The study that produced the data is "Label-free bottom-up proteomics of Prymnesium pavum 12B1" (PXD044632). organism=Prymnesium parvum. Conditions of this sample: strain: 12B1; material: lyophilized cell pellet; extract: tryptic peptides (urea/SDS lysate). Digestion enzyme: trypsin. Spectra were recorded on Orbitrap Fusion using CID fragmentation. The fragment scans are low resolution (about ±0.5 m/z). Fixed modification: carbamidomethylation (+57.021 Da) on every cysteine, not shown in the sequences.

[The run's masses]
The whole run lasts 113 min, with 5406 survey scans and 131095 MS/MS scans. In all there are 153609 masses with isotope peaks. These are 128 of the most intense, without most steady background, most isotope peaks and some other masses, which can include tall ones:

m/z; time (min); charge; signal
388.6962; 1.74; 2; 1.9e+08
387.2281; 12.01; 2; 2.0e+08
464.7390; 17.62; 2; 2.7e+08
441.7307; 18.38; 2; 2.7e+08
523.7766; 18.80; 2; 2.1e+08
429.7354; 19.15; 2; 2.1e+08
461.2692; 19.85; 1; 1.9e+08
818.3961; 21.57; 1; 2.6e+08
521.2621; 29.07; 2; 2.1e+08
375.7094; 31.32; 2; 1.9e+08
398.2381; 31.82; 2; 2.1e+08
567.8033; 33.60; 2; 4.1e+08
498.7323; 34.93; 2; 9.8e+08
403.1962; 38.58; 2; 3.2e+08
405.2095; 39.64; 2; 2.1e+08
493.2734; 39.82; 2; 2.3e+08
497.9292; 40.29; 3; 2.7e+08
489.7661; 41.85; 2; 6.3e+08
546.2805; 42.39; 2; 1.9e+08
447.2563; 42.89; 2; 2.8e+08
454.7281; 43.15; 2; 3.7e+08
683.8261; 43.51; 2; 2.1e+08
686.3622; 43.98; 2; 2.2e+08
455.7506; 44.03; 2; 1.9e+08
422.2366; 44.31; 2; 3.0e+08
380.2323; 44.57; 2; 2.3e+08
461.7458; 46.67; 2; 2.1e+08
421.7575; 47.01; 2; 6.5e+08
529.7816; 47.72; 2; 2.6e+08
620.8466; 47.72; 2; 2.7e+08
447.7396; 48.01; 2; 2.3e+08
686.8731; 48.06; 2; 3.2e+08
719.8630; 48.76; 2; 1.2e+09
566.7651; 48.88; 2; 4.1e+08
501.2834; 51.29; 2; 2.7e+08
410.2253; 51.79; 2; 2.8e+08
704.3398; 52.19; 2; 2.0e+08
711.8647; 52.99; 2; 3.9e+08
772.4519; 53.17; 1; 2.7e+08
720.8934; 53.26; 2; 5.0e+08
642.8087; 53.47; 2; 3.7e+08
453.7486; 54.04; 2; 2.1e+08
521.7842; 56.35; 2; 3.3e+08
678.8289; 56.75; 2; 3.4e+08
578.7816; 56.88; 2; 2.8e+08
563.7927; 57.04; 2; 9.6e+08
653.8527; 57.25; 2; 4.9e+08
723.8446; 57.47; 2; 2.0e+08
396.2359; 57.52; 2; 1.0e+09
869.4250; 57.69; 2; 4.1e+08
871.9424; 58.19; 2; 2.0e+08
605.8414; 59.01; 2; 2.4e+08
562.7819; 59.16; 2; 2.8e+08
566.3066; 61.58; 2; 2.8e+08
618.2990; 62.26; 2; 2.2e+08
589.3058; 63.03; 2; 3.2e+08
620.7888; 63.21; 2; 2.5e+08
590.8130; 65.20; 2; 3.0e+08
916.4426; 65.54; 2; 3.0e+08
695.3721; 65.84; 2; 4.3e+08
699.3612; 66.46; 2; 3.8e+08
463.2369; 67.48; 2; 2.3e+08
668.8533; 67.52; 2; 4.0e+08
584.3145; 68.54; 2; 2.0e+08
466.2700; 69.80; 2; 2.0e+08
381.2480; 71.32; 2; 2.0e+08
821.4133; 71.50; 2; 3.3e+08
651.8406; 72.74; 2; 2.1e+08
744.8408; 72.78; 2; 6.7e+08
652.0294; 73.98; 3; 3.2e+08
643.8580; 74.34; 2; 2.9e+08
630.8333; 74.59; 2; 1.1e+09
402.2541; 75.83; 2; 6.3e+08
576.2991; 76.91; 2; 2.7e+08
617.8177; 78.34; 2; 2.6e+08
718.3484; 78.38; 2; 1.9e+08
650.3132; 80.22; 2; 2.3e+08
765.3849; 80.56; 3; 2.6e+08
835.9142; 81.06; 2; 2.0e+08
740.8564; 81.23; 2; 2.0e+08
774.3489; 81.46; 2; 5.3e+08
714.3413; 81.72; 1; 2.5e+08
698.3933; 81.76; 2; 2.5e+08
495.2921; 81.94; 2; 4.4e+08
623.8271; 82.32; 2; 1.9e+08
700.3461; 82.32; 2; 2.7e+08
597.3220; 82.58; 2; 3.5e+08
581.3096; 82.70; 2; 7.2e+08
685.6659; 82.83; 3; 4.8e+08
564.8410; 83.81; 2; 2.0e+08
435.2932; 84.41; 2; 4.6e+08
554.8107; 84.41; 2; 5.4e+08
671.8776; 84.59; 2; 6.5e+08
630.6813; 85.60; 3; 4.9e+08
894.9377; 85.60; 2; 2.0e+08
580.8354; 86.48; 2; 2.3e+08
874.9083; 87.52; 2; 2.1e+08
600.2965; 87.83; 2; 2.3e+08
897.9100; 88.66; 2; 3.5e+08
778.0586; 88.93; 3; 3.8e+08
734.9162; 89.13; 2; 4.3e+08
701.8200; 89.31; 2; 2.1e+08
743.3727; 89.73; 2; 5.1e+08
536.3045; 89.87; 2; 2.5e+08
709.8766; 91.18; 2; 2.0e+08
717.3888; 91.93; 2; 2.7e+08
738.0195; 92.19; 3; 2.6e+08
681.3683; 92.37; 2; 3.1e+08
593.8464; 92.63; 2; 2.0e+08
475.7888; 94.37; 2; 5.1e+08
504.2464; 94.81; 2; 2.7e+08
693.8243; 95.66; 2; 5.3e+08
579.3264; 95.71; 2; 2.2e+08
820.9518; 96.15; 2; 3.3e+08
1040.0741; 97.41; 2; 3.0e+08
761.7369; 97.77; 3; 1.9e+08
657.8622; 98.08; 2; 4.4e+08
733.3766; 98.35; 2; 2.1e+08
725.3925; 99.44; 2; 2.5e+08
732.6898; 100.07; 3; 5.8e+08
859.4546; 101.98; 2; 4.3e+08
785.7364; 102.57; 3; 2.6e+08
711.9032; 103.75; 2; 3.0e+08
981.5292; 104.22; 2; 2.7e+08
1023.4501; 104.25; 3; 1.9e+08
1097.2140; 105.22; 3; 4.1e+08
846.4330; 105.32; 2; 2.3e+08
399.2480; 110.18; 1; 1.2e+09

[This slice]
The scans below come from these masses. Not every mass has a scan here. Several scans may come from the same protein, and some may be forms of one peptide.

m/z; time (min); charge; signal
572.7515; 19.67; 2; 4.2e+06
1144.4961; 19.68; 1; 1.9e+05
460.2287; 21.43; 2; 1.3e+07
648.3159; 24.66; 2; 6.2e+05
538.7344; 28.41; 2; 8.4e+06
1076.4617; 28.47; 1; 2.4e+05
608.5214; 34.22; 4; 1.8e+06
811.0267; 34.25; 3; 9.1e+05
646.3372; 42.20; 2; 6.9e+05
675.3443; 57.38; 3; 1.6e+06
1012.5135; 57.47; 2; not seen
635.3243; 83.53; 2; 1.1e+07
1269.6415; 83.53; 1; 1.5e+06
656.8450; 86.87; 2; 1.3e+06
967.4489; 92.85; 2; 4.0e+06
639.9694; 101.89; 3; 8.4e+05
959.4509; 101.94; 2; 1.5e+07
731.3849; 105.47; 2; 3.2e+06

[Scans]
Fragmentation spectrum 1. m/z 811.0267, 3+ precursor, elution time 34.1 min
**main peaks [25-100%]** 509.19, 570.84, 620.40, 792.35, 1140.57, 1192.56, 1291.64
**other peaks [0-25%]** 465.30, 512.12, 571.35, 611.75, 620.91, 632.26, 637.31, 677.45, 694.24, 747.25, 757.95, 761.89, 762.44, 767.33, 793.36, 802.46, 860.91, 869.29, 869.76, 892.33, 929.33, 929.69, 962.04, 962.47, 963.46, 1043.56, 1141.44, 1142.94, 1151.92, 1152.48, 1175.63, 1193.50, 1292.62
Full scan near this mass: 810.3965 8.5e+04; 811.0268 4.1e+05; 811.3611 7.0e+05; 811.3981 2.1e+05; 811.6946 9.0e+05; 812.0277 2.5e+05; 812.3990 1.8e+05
Ion assignments: {"y7": 792.35, "y8 +H": 929.33, "y9 +N": 1043.56, "y10 +P": 1140.57, "y10^2": 570.84, "y11^2 +V": 620.40, "y17^2": 869.76, "y22^2": 1151.92, "b6": 694.24, "b8 +PT": 892.33, "b9 +A": 963.46, "b12 +GGD": 1192.56, "b13 +V": 1291.64, "b13-H2O^2": 637.31, "b4 or y4": 509.19, "y19^2 or b19^2": 962.04, "b22^2 or y22-H2O^2": 1142.94, "y7 isotope": 793.36, "y10 isotope": 1141.44, "b12 isotope": 1193.50, "b13 isotope": 1292.62}
Best candidate: KGYCANPTAGGDVPNHPADCTTK
How sure: secure, 99%
Other possibilities: none
Protein: Fibronectin type-III domain-containing protein (AB1Y20_011442, A0AB34ILV7)

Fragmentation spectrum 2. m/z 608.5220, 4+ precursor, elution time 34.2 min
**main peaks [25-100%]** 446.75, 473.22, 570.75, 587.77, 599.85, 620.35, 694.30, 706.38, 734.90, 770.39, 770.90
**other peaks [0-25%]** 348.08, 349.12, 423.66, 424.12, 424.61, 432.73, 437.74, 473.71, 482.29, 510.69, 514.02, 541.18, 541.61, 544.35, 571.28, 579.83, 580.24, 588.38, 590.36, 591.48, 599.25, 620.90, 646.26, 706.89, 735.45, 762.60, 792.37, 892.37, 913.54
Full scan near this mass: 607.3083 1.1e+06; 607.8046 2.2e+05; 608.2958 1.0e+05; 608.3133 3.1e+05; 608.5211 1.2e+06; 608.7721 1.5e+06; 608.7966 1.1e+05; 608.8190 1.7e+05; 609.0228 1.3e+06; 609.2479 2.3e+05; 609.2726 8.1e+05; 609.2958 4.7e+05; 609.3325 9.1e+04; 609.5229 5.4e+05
The same neutral mass as scan 1, in a different charge state and at about the same time. The peaks in common include scan 1's b6, b8, y7, y10^2 and y11^2.
Ion assignments: {"y7": 792.37, "y10^2 +PNH": 570.75, "y11^2 +V": 620.35, "y13^2 +GD": 706.38, "y14^2 +G": 734.90, "y15^2 +A": 770.39, "b5": 580.24, "b6 +N": 694.30, "b8 +PT": 892.37, "b8^2": 446.75, "b9^2 +A": 482.29, "b10^2 +G": 510.69, "b13^2 +GDV": 646.26}
Best candidate: KGYCANPTAGGDVPNHPADCTTK
How sure: secure, 99%
Other possibilities: none
Protein: Fibronectin type-III domain-containing protein (AB1Y20_011442, A0AB34ILV7)

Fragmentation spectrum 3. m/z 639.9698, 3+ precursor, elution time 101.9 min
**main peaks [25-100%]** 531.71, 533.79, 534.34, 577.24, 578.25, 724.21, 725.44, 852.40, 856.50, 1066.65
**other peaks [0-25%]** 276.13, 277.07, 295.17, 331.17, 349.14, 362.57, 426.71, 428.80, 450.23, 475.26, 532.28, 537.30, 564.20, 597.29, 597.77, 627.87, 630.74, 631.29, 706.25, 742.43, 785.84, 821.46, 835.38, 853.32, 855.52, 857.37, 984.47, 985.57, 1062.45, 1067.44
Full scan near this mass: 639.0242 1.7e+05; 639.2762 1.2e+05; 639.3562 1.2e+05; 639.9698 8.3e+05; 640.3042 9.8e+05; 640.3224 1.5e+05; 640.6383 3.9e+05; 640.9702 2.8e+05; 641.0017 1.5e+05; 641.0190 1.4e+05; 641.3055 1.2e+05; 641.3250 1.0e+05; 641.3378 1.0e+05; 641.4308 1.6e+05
Ion assignments: {"y3 +TTK": 349.14, "y4 +T": 450.23, "y6 +FQ": 725.44, "y7 +M": 856.50, "y7^2": 428.80, "y9 +PL": 1066.65, "y9^2": 533.79, "y15^2": 821.46, "b2 +FE": 277.07, "b6": 577.24, "b7 +F": 724.21, "b8 +Q": 852.40, "b8^2": 426.71, "b9^2 +P": 475.26, "b10 +L": 1062.45, "b10^2": 531.71, "b11^2 +M": 597.29, "b14^2 +FQT": 785.84, "y3-H2O": 331.17, "b7-H2O": 706.25, "b8 isotope": 853.32, "y7 isotope": 857.37}
Best candidate: FEGGDAFQPLMFQTTTK
How sure: secure, 99%
Other possibilities: none
Protein: Limiting CO2-inducible protein B/C beta carbonyic anhydrase domain-containing protein (AB1Y20_009392, A0AB34K479)

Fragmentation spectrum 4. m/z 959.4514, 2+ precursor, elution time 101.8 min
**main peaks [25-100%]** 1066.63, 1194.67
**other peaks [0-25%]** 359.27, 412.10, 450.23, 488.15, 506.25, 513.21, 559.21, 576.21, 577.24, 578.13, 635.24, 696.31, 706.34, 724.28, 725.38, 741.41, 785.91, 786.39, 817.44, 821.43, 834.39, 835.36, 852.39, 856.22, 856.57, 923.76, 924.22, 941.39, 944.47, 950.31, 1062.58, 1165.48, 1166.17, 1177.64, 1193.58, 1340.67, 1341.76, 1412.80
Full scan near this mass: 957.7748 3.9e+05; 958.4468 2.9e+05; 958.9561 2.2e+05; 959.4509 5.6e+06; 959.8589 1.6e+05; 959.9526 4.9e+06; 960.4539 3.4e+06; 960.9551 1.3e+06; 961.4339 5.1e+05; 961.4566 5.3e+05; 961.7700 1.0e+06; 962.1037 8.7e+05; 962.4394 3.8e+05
The same neutral mass as scan 3, at another charge and at about the same time. The peaks in common include that scan's b7, b8, b10, y4, y6, y7, y9 and y15^2.
Ion assignments: {"y4": 450.23, "y6 +FQ": 725.38, "y7 +M": 856.57, "y9 +PL": 1066.63, "y10 +Q": 1194.67, "y11 +F": 1341.76, "y12 +A": 1412.80, "y15^2 +GGD": 821.43, "b5": 506.25, "b6 +A": 577.24, "b7 +F": 724.28, "b8 +Q": 852.39, "b10 +PL": 1062.58, "b11 +M": 1193.58, "b12 +F": 1340.67, "y10-NH3": 1177.64, "b5-H2O": 488.15, "b6-H2O": 559.21, "b7-H2O": 706.34, "b8-H2O": 834.39, "a7": 696.31}
Best candidate: FEGGDAFQPLMFQTTTK
How sure: secure, 99%
Other possibilities: none
Protein: Limiting CO2-inducible protein B/C beta carbonyic anhydrase domain-containing protein (AB1Y20_009392, A0AB34K479)

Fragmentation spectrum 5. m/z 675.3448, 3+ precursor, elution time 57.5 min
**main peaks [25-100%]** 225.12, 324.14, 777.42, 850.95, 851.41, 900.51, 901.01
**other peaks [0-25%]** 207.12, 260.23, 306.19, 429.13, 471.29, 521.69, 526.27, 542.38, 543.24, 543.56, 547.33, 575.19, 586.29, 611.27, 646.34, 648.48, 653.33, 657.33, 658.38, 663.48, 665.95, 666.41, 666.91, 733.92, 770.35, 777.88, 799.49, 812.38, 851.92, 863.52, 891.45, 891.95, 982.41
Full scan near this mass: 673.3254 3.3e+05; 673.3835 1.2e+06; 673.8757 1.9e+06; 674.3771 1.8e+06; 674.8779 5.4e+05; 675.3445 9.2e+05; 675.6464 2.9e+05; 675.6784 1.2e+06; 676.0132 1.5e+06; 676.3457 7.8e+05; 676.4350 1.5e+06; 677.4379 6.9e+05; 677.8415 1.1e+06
Ion assignments: {"y5": 586.29, "y7 +AI": 770.35, "y9 +PD": 982.41, "y13^2": 733.92, "y14^2 +S": 777.42, "y15^2 +F": 850.95, "y16^2 +V": 900.51, "y17^3 +H": 646.34, "b2 +SH": 225.12, "b3 +V": 324.14, "b4 +F": 471.29, "b7 +SIQ": 799.49, "b9^2 +SR": 521.69, "b12^2 +PDA": 663.48, "y16-H2O^2": 891.45, "b2-H2O": 207.12, "b3-H2O": 306.19, "b6-H2O": 653.33}
Best candidate: SHVFSIQSRPDAIPENAR
How sure: secure, 99%
Other possibilities: none
Protein: Fibronectin type-III domain-containing protein (AB1Y20_011442, A0AB34ILV7)

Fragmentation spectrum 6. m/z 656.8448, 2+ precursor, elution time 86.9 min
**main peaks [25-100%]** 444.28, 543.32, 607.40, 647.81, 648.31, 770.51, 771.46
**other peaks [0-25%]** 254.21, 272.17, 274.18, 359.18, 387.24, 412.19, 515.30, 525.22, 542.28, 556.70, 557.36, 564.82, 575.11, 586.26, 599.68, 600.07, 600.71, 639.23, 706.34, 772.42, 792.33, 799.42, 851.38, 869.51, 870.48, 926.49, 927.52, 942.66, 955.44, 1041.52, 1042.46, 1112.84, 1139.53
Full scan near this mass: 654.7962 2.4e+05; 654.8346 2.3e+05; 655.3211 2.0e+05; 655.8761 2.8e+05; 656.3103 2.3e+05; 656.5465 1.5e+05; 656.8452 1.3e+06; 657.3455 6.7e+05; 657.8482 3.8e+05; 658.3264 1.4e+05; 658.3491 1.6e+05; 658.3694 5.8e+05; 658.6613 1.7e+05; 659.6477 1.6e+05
Ion assignments: {"y2 +VR": 274.18, "y5 +YGL": 607.40, "y6 +Y": 770.51, "y7 +V": 869.51, "y9 +DG": 1041.52, "b3 +LSA": 272.17, "b6 +DGV": 543.32, "b7 +Y": 706.34, "b3-H2O": 254.21, "b6-H2O": 525.22, "b8-H2O": 851.38, "a4": 359.18, "a6": 515.30, "b4 or y3": 387.24, "y4 or b5": 444.28, "b9 or y8": 926.49, "prec-H2O^2": 647.81, "y6 isotope": 771.46, "y7 isotope": 870.48, "y9 isotope": 1042.46}
Best candidate: LSADGVYYGLVR
How sure: secure, 99%
Other possibilities: none
Protein: ADF-H domain-containing protein (AB1Y20_014697, A0AB34IEX3)

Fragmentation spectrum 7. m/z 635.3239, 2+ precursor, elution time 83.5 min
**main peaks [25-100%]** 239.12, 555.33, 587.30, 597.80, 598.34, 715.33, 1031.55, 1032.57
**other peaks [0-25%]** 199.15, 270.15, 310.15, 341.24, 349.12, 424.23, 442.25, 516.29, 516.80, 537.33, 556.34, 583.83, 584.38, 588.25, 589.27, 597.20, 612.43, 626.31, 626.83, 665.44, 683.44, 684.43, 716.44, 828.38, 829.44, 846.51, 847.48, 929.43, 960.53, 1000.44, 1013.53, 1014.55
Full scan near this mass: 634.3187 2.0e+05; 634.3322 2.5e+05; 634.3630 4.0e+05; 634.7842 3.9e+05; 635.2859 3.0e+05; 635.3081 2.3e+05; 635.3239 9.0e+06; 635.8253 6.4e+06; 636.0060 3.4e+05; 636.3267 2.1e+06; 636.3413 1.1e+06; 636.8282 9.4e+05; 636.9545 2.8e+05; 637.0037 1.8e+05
Ion assignments: {"y2 +YG": 239.12, "y3 +A": 310.15, "y5 +YN": 587.30, "y7 +GA": 715.33, "y8 +L": 828.38, "y9 +T": 929.43, "y10 +A": 1000.44, "b2 +VV": 199.15, "b3 +A": 270.15, "b4 +A": 341.24, "b5 +T": 442.25, "b6 +L": 555.33, "b7 +G": 612.43, "b8 +A": 683.44, "b9 +Y": 846.51, "b10 +N": 960.53, "b11 +A": 1031.55, "b6-H2O": 537.33, "b8-H2O": 665.44, "b11-H2O": 1013.53, "a7": 584.38, "y4 or b5-H2O": 424.23, "prec-H2O^2": 626.31, "b6 isotope": 556.34, "y5 isotope": 588.25, "b8 isotope": 684.43, "y7 isotope": 716.44, "y8 isotope": 829.44, "b9 isotope": 847.48, "b11 isotope": 1032.57}
Best candidate: VVAATLGAYNAYG
How sure: secure, 99%
Other possibilities: none
Protein: Limiting CO2-inducible protein B/C beta carbonyic anhydrase domain-containing protein (AB1Y20_009392, A0AB34K479)

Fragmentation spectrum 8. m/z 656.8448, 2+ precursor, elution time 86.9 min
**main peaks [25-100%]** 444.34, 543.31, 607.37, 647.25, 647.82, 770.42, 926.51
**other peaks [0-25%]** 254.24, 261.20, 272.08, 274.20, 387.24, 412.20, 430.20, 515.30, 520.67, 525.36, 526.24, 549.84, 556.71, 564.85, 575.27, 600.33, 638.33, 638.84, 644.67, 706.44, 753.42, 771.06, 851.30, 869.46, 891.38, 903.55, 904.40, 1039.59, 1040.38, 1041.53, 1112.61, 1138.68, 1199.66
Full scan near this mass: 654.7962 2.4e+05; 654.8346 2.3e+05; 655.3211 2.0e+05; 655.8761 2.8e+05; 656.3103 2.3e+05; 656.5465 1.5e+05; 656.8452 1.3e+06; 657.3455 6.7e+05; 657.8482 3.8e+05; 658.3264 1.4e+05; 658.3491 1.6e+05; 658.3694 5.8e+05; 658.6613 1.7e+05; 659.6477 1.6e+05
Same precursor as scan 6 and at about the same time. Recurring here: scan 6's b3, b6, b7, y2, y5, y6 and y9.
Ion assignments: {"y2 +VR": 274.20, "y5 +YGL": 607.37, "y6 +Y": 770.42, "y9 +DGV": 1041.53, "y10 +A": 1112.61, "y10^2": 556.71, "y11 +S": 1199.66, "y11^2": 600.33, "b3 +LSA": 272.08, "b6 +DGV": 543.31, "b7 +Y": 706.44, "b10 +YGL": 1039.59, "b11 +V": 1138.68, "y6-NH3": 753.42, "b3-H2O": 254.24, "b6-H2O": 525.36, "b8-H2O": 851.30, "a6": 515.30, "b4 or y3": 387.24, "y4 or b5": 444.34, "b8 or y7": 869.46, "y8 or b9": 926.51, "prec-H2O^2": 647.82, "b6-H2O isotope": 526.24}
Best candidate: LSADGVYYGLVR
How sure: secure, 99%
Other possibilities: none
Protein: ADF-H domain-containing protein (AB1Y20_014697, A0AB34IEX3)

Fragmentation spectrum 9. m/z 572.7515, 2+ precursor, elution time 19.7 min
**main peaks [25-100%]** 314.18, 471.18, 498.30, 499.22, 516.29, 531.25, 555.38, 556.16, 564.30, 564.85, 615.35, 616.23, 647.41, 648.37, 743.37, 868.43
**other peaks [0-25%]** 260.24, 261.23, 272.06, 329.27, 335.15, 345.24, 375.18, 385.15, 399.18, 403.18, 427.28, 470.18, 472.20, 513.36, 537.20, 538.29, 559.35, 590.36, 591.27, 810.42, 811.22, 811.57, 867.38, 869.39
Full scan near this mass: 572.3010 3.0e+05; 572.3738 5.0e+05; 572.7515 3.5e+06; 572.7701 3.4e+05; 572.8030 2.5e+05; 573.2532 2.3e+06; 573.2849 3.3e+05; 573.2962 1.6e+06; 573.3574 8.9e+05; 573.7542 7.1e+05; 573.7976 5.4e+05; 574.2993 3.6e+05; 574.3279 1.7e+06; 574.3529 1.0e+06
Ion assignments: {"y2 +NK": 261.23, "y3 +N": 375.18, "y6 +GSA": 590.36, "y7 +G": 647.41, "y8 +Y": 810.42, "b4": 335.15, "b5 +Y": 498.30, "b6 +G": 555.38, "b3-H2O": 260.24, "b6-H2O": 537.20, "b10-NH3 or y9": 867.38}
Best candidate: GGYGYGGSANNK
How sure: secure, 99%
Other possibilities: none
Protein: Fibronectin type-III domain-containing protein (AB1Y20_011442, A0AB34ILV7)

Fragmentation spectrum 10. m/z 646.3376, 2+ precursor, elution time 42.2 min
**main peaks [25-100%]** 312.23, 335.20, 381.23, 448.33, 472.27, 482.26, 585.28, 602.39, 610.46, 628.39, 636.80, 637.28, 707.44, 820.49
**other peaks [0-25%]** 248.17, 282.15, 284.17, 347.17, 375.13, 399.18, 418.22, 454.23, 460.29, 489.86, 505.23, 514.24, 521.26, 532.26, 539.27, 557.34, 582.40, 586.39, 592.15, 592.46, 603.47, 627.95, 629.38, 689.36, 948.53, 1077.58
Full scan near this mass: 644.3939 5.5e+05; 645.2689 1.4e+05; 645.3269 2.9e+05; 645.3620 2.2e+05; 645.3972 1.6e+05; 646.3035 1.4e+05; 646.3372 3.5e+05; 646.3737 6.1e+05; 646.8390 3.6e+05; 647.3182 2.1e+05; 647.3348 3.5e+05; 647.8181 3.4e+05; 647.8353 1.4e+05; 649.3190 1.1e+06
Ion assignments: {"y3 +TVK": 347.17, "y4 +A": 418.22, "y5 +S": 505.23, "y6 +S": 592.46, "y7 +D": 707.44, "y8 +I": 820.49, "y9 +Q": 948.53, "y10 +E": 1077.58, "y10^2": 539.27, "b4": 472.27, "b5 +I": 585.28, "y7-H2O": 689.36, "b4-H2O": 454.23, "a5": 557.34, "prec-H2O^2": 637.28, "b5 isotope": 586.39}
Best candidate: LTEQIDSSATVK
How sure: secure, 99%
Other possibilities: none
Protein: ADF-H domain-containing protein (AB1Y20_014697, A0AB34IEX3)

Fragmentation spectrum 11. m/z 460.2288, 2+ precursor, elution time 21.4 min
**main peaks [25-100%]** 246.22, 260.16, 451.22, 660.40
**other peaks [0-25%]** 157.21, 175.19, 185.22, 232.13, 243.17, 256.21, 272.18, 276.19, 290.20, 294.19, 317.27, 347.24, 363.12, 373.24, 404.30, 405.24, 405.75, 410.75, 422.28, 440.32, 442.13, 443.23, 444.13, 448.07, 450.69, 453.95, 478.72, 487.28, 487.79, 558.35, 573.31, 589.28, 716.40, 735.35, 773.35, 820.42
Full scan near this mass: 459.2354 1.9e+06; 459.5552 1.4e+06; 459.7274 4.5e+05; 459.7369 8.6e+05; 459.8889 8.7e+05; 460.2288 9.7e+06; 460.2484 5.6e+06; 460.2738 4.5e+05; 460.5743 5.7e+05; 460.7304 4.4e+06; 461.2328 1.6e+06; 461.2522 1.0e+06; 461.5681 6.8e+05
Ion assignments: {"y5": 573.31, "y6 +S": 660.40, "y7 +C": 820.42, "y7^2": 410.75, "b3 +VCS": 347.24, "b7": 773.35, "y2-NH3": 243.17, "y4-H2O": 440.32, "b4-H2O": 444.13, "a2": 232.13, "b2 or y2": 260.16, "prec-H2O^2": 451.22}
Best candidate: VCSDPTLK
How sure: probable, 95%
Other possibilities: none
Protein: Fibronectin type-III domain-containing protein (AB1Y20_011442, A0AB34ILV7)

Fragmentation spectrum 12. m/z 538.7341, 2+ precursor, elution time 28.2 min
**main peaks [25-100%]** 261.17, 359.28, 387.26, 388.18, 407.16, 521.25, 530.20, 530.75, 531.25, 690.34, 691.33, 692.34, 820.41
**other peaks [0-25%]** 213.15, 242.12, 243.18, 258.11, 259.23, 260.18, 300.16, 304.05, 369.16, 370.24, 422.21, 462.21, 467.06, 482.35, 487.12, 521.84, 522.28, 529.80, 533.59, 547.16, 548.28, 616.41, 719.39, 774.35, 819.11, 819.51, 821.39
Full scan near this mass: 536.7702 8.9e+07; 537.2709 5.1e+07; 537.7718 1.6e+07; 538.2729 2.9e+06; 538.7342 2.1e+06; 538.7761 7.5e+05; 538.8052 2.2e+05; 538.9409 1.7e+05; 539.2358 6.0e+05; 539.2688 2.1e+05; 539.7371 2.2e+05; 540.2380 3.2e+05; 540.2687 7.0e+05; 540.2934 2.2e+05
Ion assignments: {"y2 +ER": 304.05, "y5 +CPE": 690.34, "y6 +E": 819.51, "y7^2 +L": 467.06, "b3 +SGL": 258.11, "b4 +E": 387.26, "b5 +C": 547.16, "b4-H2O": 369.16, "a6": 616.41, "prec-H2O^2": 529.80}
Best candidate: SGLECPEER
How sure: secure, 99%
Other possibilities: none
Protein: Fibronectin type-III domain-containing protein (AB1Y20_011442, A0AB34ILV7)

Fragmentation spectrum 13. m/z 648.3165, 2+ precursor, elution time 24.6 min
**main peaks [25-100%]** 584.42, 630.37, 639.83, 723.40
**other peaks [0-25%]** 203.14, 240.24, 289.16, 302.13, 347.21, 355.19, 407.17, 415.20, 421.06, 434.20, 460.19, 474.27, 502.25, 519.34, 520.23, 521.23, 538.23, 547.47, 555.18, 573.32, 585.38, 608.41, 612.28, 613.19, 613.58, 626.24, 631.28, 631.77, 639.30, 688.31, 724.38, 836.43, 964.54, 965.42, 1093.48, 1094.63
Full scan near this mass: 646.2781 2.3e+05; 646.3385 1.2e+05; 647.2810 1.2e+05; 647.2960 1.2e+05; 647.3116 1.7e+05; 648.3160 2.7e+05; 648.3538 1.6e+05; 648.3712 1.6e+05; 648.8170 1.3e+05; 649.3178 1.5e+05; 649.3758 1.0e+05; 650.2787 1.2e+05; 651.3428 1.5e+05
Ion assignments: {"y3 +TVK": 347.21, "y4 +S": 434.20, "y6 +SS": 608.41, "y7 +D": 723.40, "y8 +I": 836.43, "y9 +Q": 964.54, "y10 +E": 1093.48, "y10^2": 547.47, "b2 +TT": 203.14, "b4 +EQ": 460.19, "b5 +I": 573.32, "b6 +D": 688.31, "y10-H2O^2": 538.23, "b5-H2O": 555.18, "prec-H2O^2": 639.30, "y7 isotope": 724.38, "y9 isotope": 965.42, "y10 isotope": 1094.63}
Best candidate: TTEQIDSSSTVK
How sure: secure, 99%
Other possibilities: none
Protein: ADF-H domain-containing protein (AB1Y20_014697, A0AB34IEX3)

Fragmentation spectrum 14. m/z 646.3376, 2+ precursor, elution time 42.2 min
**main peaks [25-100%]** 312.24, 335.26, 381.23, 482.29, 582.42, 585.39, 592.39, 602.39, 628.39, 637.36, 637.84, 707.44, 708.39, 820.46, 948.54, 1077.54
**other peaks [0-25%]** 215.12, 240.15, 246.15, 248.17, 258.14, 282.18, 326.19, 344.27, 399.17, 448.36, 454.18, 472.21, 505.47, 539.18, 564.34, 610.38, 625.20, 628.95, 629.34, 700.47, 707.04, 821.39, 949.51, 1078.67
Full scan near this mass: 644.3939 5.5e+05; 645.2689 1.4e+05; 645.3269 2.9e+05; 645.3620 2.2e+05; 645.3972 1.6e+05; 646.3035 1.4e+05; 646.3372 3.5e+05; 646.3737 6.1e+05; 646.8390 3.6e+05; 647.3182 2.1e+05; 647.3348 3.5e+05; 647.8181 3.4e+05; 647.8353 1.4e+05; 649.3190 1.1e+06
The same precursor as scan 10 and at about the same time. Recurring here: scan 10's b4, b5, y5, y6, y7, y8, y9 and y10.
Ion assignments: {"y2 +VK": 246.15, "y5 +SAT": 505.47, "y6 +S": 592.39, "y7 +D": 707.44, "y8 +I": 820.46, "y9 +Q": 948.54, "y10 +E": 1077.54, "b2 +LT": 215.12, "b3 +E": 344.27, "b4 +Q": 472.21, "b5 +I": 585.39, "b6 +D": 700.47, "b3-H2O": 326.19, "prec-H2O^2": 637.36, "y7 isotope": 708.39, "y8 isotope": 821.39, "y9 isotope": 949.51, "y10 isotope": 1078.67}
Best candidate: LTEQIDSSATVK
How sure: secure, 99%
Other possibilities: none
Protein: ADF-H domain-containing protein (AB1Y20_014697, A0AB34IEX3)

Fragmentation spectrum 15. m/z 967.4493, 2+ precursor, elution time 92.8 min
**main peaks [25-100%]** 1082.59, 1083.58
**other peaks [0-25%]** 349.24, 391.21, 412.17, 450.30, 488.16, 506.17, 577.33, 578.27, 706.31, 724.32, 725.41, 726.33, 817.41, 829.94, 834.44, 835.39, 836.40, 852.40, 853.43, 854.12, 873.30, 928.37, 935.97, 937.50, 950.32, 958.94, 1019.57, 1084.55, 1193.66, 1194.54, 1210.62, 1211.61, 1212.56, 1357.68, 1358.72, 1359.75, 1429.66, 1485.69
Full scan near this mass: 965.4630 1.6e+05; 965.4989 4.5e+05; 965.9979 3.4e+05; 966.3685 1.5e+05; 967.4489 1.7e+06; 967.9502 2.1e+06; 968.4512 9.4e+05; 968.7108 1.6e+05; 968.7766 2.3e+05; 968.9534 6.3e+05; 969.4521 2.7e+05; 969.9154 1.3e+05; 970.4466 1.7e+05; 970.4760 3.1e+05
Against scan 4, the neutral mass is about 16.00 Da heavier. Shared peaks include that scan's b5, b6, b7, b8, y4 and y6. Shifted by that mass: scan 4's y9 to 1082.59, y10 to 1210.62, y11 to 1357.68.
Ion assignments: {"y3 +TTK": 349.24, "y4 +T": 450.30, "y6 +FQ": 725.41, "y9 +PLM[Oxidation]": 1082.59, "y10 +Q": 1210.62, "y11 +F": 1357.68, "b4": 391.21, "b5 +D": 506.17, "b6 +A": 577.33, "b7 +F": 724.32, "b8 +Q": 852.40, "y10-NH3": 1193.66, "b5-H2O": 488.16, "b7-H2O": 706.31, "b8-H2O": 834.44, "b8-NH3": 835.39, "y6 isotope": 726.33, "b8-NH3 isotope": 836.40}
Best candidate: FEGGDAFQPLM[Oxidation]FQTTTK
How sure: secure, 99%
Other possibilities: none
Protein: Limiting CO2-inducible protein B/C beta carbonyic anhydrase domain-containing protein (AB1Y20_009392, A0AB34K479)

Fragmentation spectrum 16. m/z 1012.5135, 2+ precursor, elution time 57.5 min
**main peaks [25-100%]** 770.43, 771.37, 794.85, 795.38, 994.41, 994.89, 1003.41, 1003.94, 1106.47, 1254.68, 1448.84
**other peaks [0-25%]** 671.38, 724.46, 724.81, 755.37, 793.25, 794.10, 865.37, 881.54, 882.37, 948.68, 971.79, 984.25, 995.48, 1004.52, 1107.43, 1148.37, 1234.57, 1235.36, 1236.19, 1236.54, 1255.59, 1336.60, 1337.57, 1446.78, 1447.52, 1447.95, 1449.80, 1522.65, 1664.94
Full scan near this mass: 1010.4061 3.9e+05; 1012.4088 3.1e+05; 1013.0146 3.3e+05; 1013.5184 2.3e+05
Ion assignments: {"y7": 770.43, "b6": 671.38, "b11": 1254.68, "b15": 1664.94, "y12-NH3": 1336.60, "prec-H2O^2": 1003.41, "b11 isotope": 1255.59, "y12-NH3 isotope": 1337.57}
Best candidate: SHVFSIQSRPDAIPENAR
How sure: uncertain, 60%
Other possibilities: none
Protein: Fibronectin type-III domain-containing protein (AB1Y20_011442, A0AB34ILV7), if the peptide is right

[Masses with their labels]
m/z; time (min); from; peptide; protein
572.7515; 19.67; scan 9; GGYGYGGSANNK; Fibronectin type-III domain-containing protein (A0AB34ILV7)
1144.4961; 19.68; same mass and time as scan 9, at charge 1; GGYGYGGSANNK; Fibronectin type-III domain-containing protein (A0AB34ILV7)
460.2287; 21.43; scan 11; VCSDPTLK; Fibronectin type-III domain-containing protein (A0AB34ILV7)
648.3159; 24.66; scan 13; TTEQIDSSSTVK; ADF-H domain-containing protein (A0AB34IEX3)
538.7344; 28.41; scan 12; SGLECPEER; Fibronectin type-III domain-containing protein (A0AB34ILV7)
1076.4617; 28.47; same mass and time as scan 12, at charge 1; SGLECPEER; Fibronectin type-III domain-containing protein (A0AB34ILV7)
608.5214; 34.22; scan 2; KGYCANPTAGGDVPNHPADCTTK; Fibronectin type-III domain-containing protein (A0AB34ILV7)
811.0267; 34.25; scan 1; KGYCANPTAGGDVPNHPADCTTK; Fibronectin type-III domain-containing protein (A0AB34ILV7)
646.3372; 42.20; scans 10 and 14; LTEQIDSSATVK; ADF-H domain-containing protein (A0AB34IEX3)
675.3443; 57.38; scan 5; SHVFSIQSRPDAIPENAR; Fibronectin type-III domain-containing protein (A0AB34ILV7)
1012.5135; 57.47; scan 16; SHVFSIQSRPDAIPENAR (uncertain); Fibronectin type-III domain-containing protein (A0AB34ILV7), if the peptide is right
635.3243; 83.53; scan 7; VVAATLGAYNAYG; Limiting CO2-inducible protein B/C beta carbonyic anhydrase domain-containing protein (A0AB34K479)
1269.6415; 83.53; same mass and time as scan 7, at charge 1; VVAATLGAYNAYG; Limiting CO2-inducible protein B/C beta carbonyic anhydrase domain-containing protein (A0AB34K479)
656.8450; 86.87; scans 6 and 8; LSADGVYYGLVR; ADF-H domain-containing protein (A0AB34IEX3)
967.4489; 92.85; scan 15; FEGGDAFQPLM[Oxidation]FQTTTK; Limiting CO2-inducible protein B/C beta carbonyic anhydrase domain-containing protein (A0AB34K479)
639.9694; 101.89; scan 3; FEGGDAFQPLMFQTTTK; Limiting CO2-inducible protein B/C beta carbonyic anhydrase domain-containing protein (A0AB34K479)
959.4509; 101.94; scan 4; FEGGDAFQPLMFQTTTK; Limiting CO2-inducible protein B/C beta carbonyic anhydrase domain-containing protein (A0AB34K479)
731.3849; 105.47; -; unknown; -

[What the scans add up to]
- Scans 1, 2, 5, 9, 11 and 12: 5 peptides of Fibronectin type-III domain-containing protein (AB1Y20_011442, A0AB34ILV7). These scans cover residues 51-62, 224-232, 269-291, 369-376 and 448-465 of its 834 residues. Scan 16 may belong here too.
- Scans 3, 4, 7 and 15: 2 peptides of Limiting CO2-inducible protein B/C beta carbonyic anhydrase domain-containing protein (AB1Y20_009392, A0AB34K479). These scans cover residues 277-293 and 324-336 of its 336 residues.
- Scans 6, 8, 10, 13 and 14: 3 peptides of ADF-H domain-containing protein (AB1Y20_014697, A0AB34IEX3). These scans cover residues 76-87 and 235-258 of its 664 residues.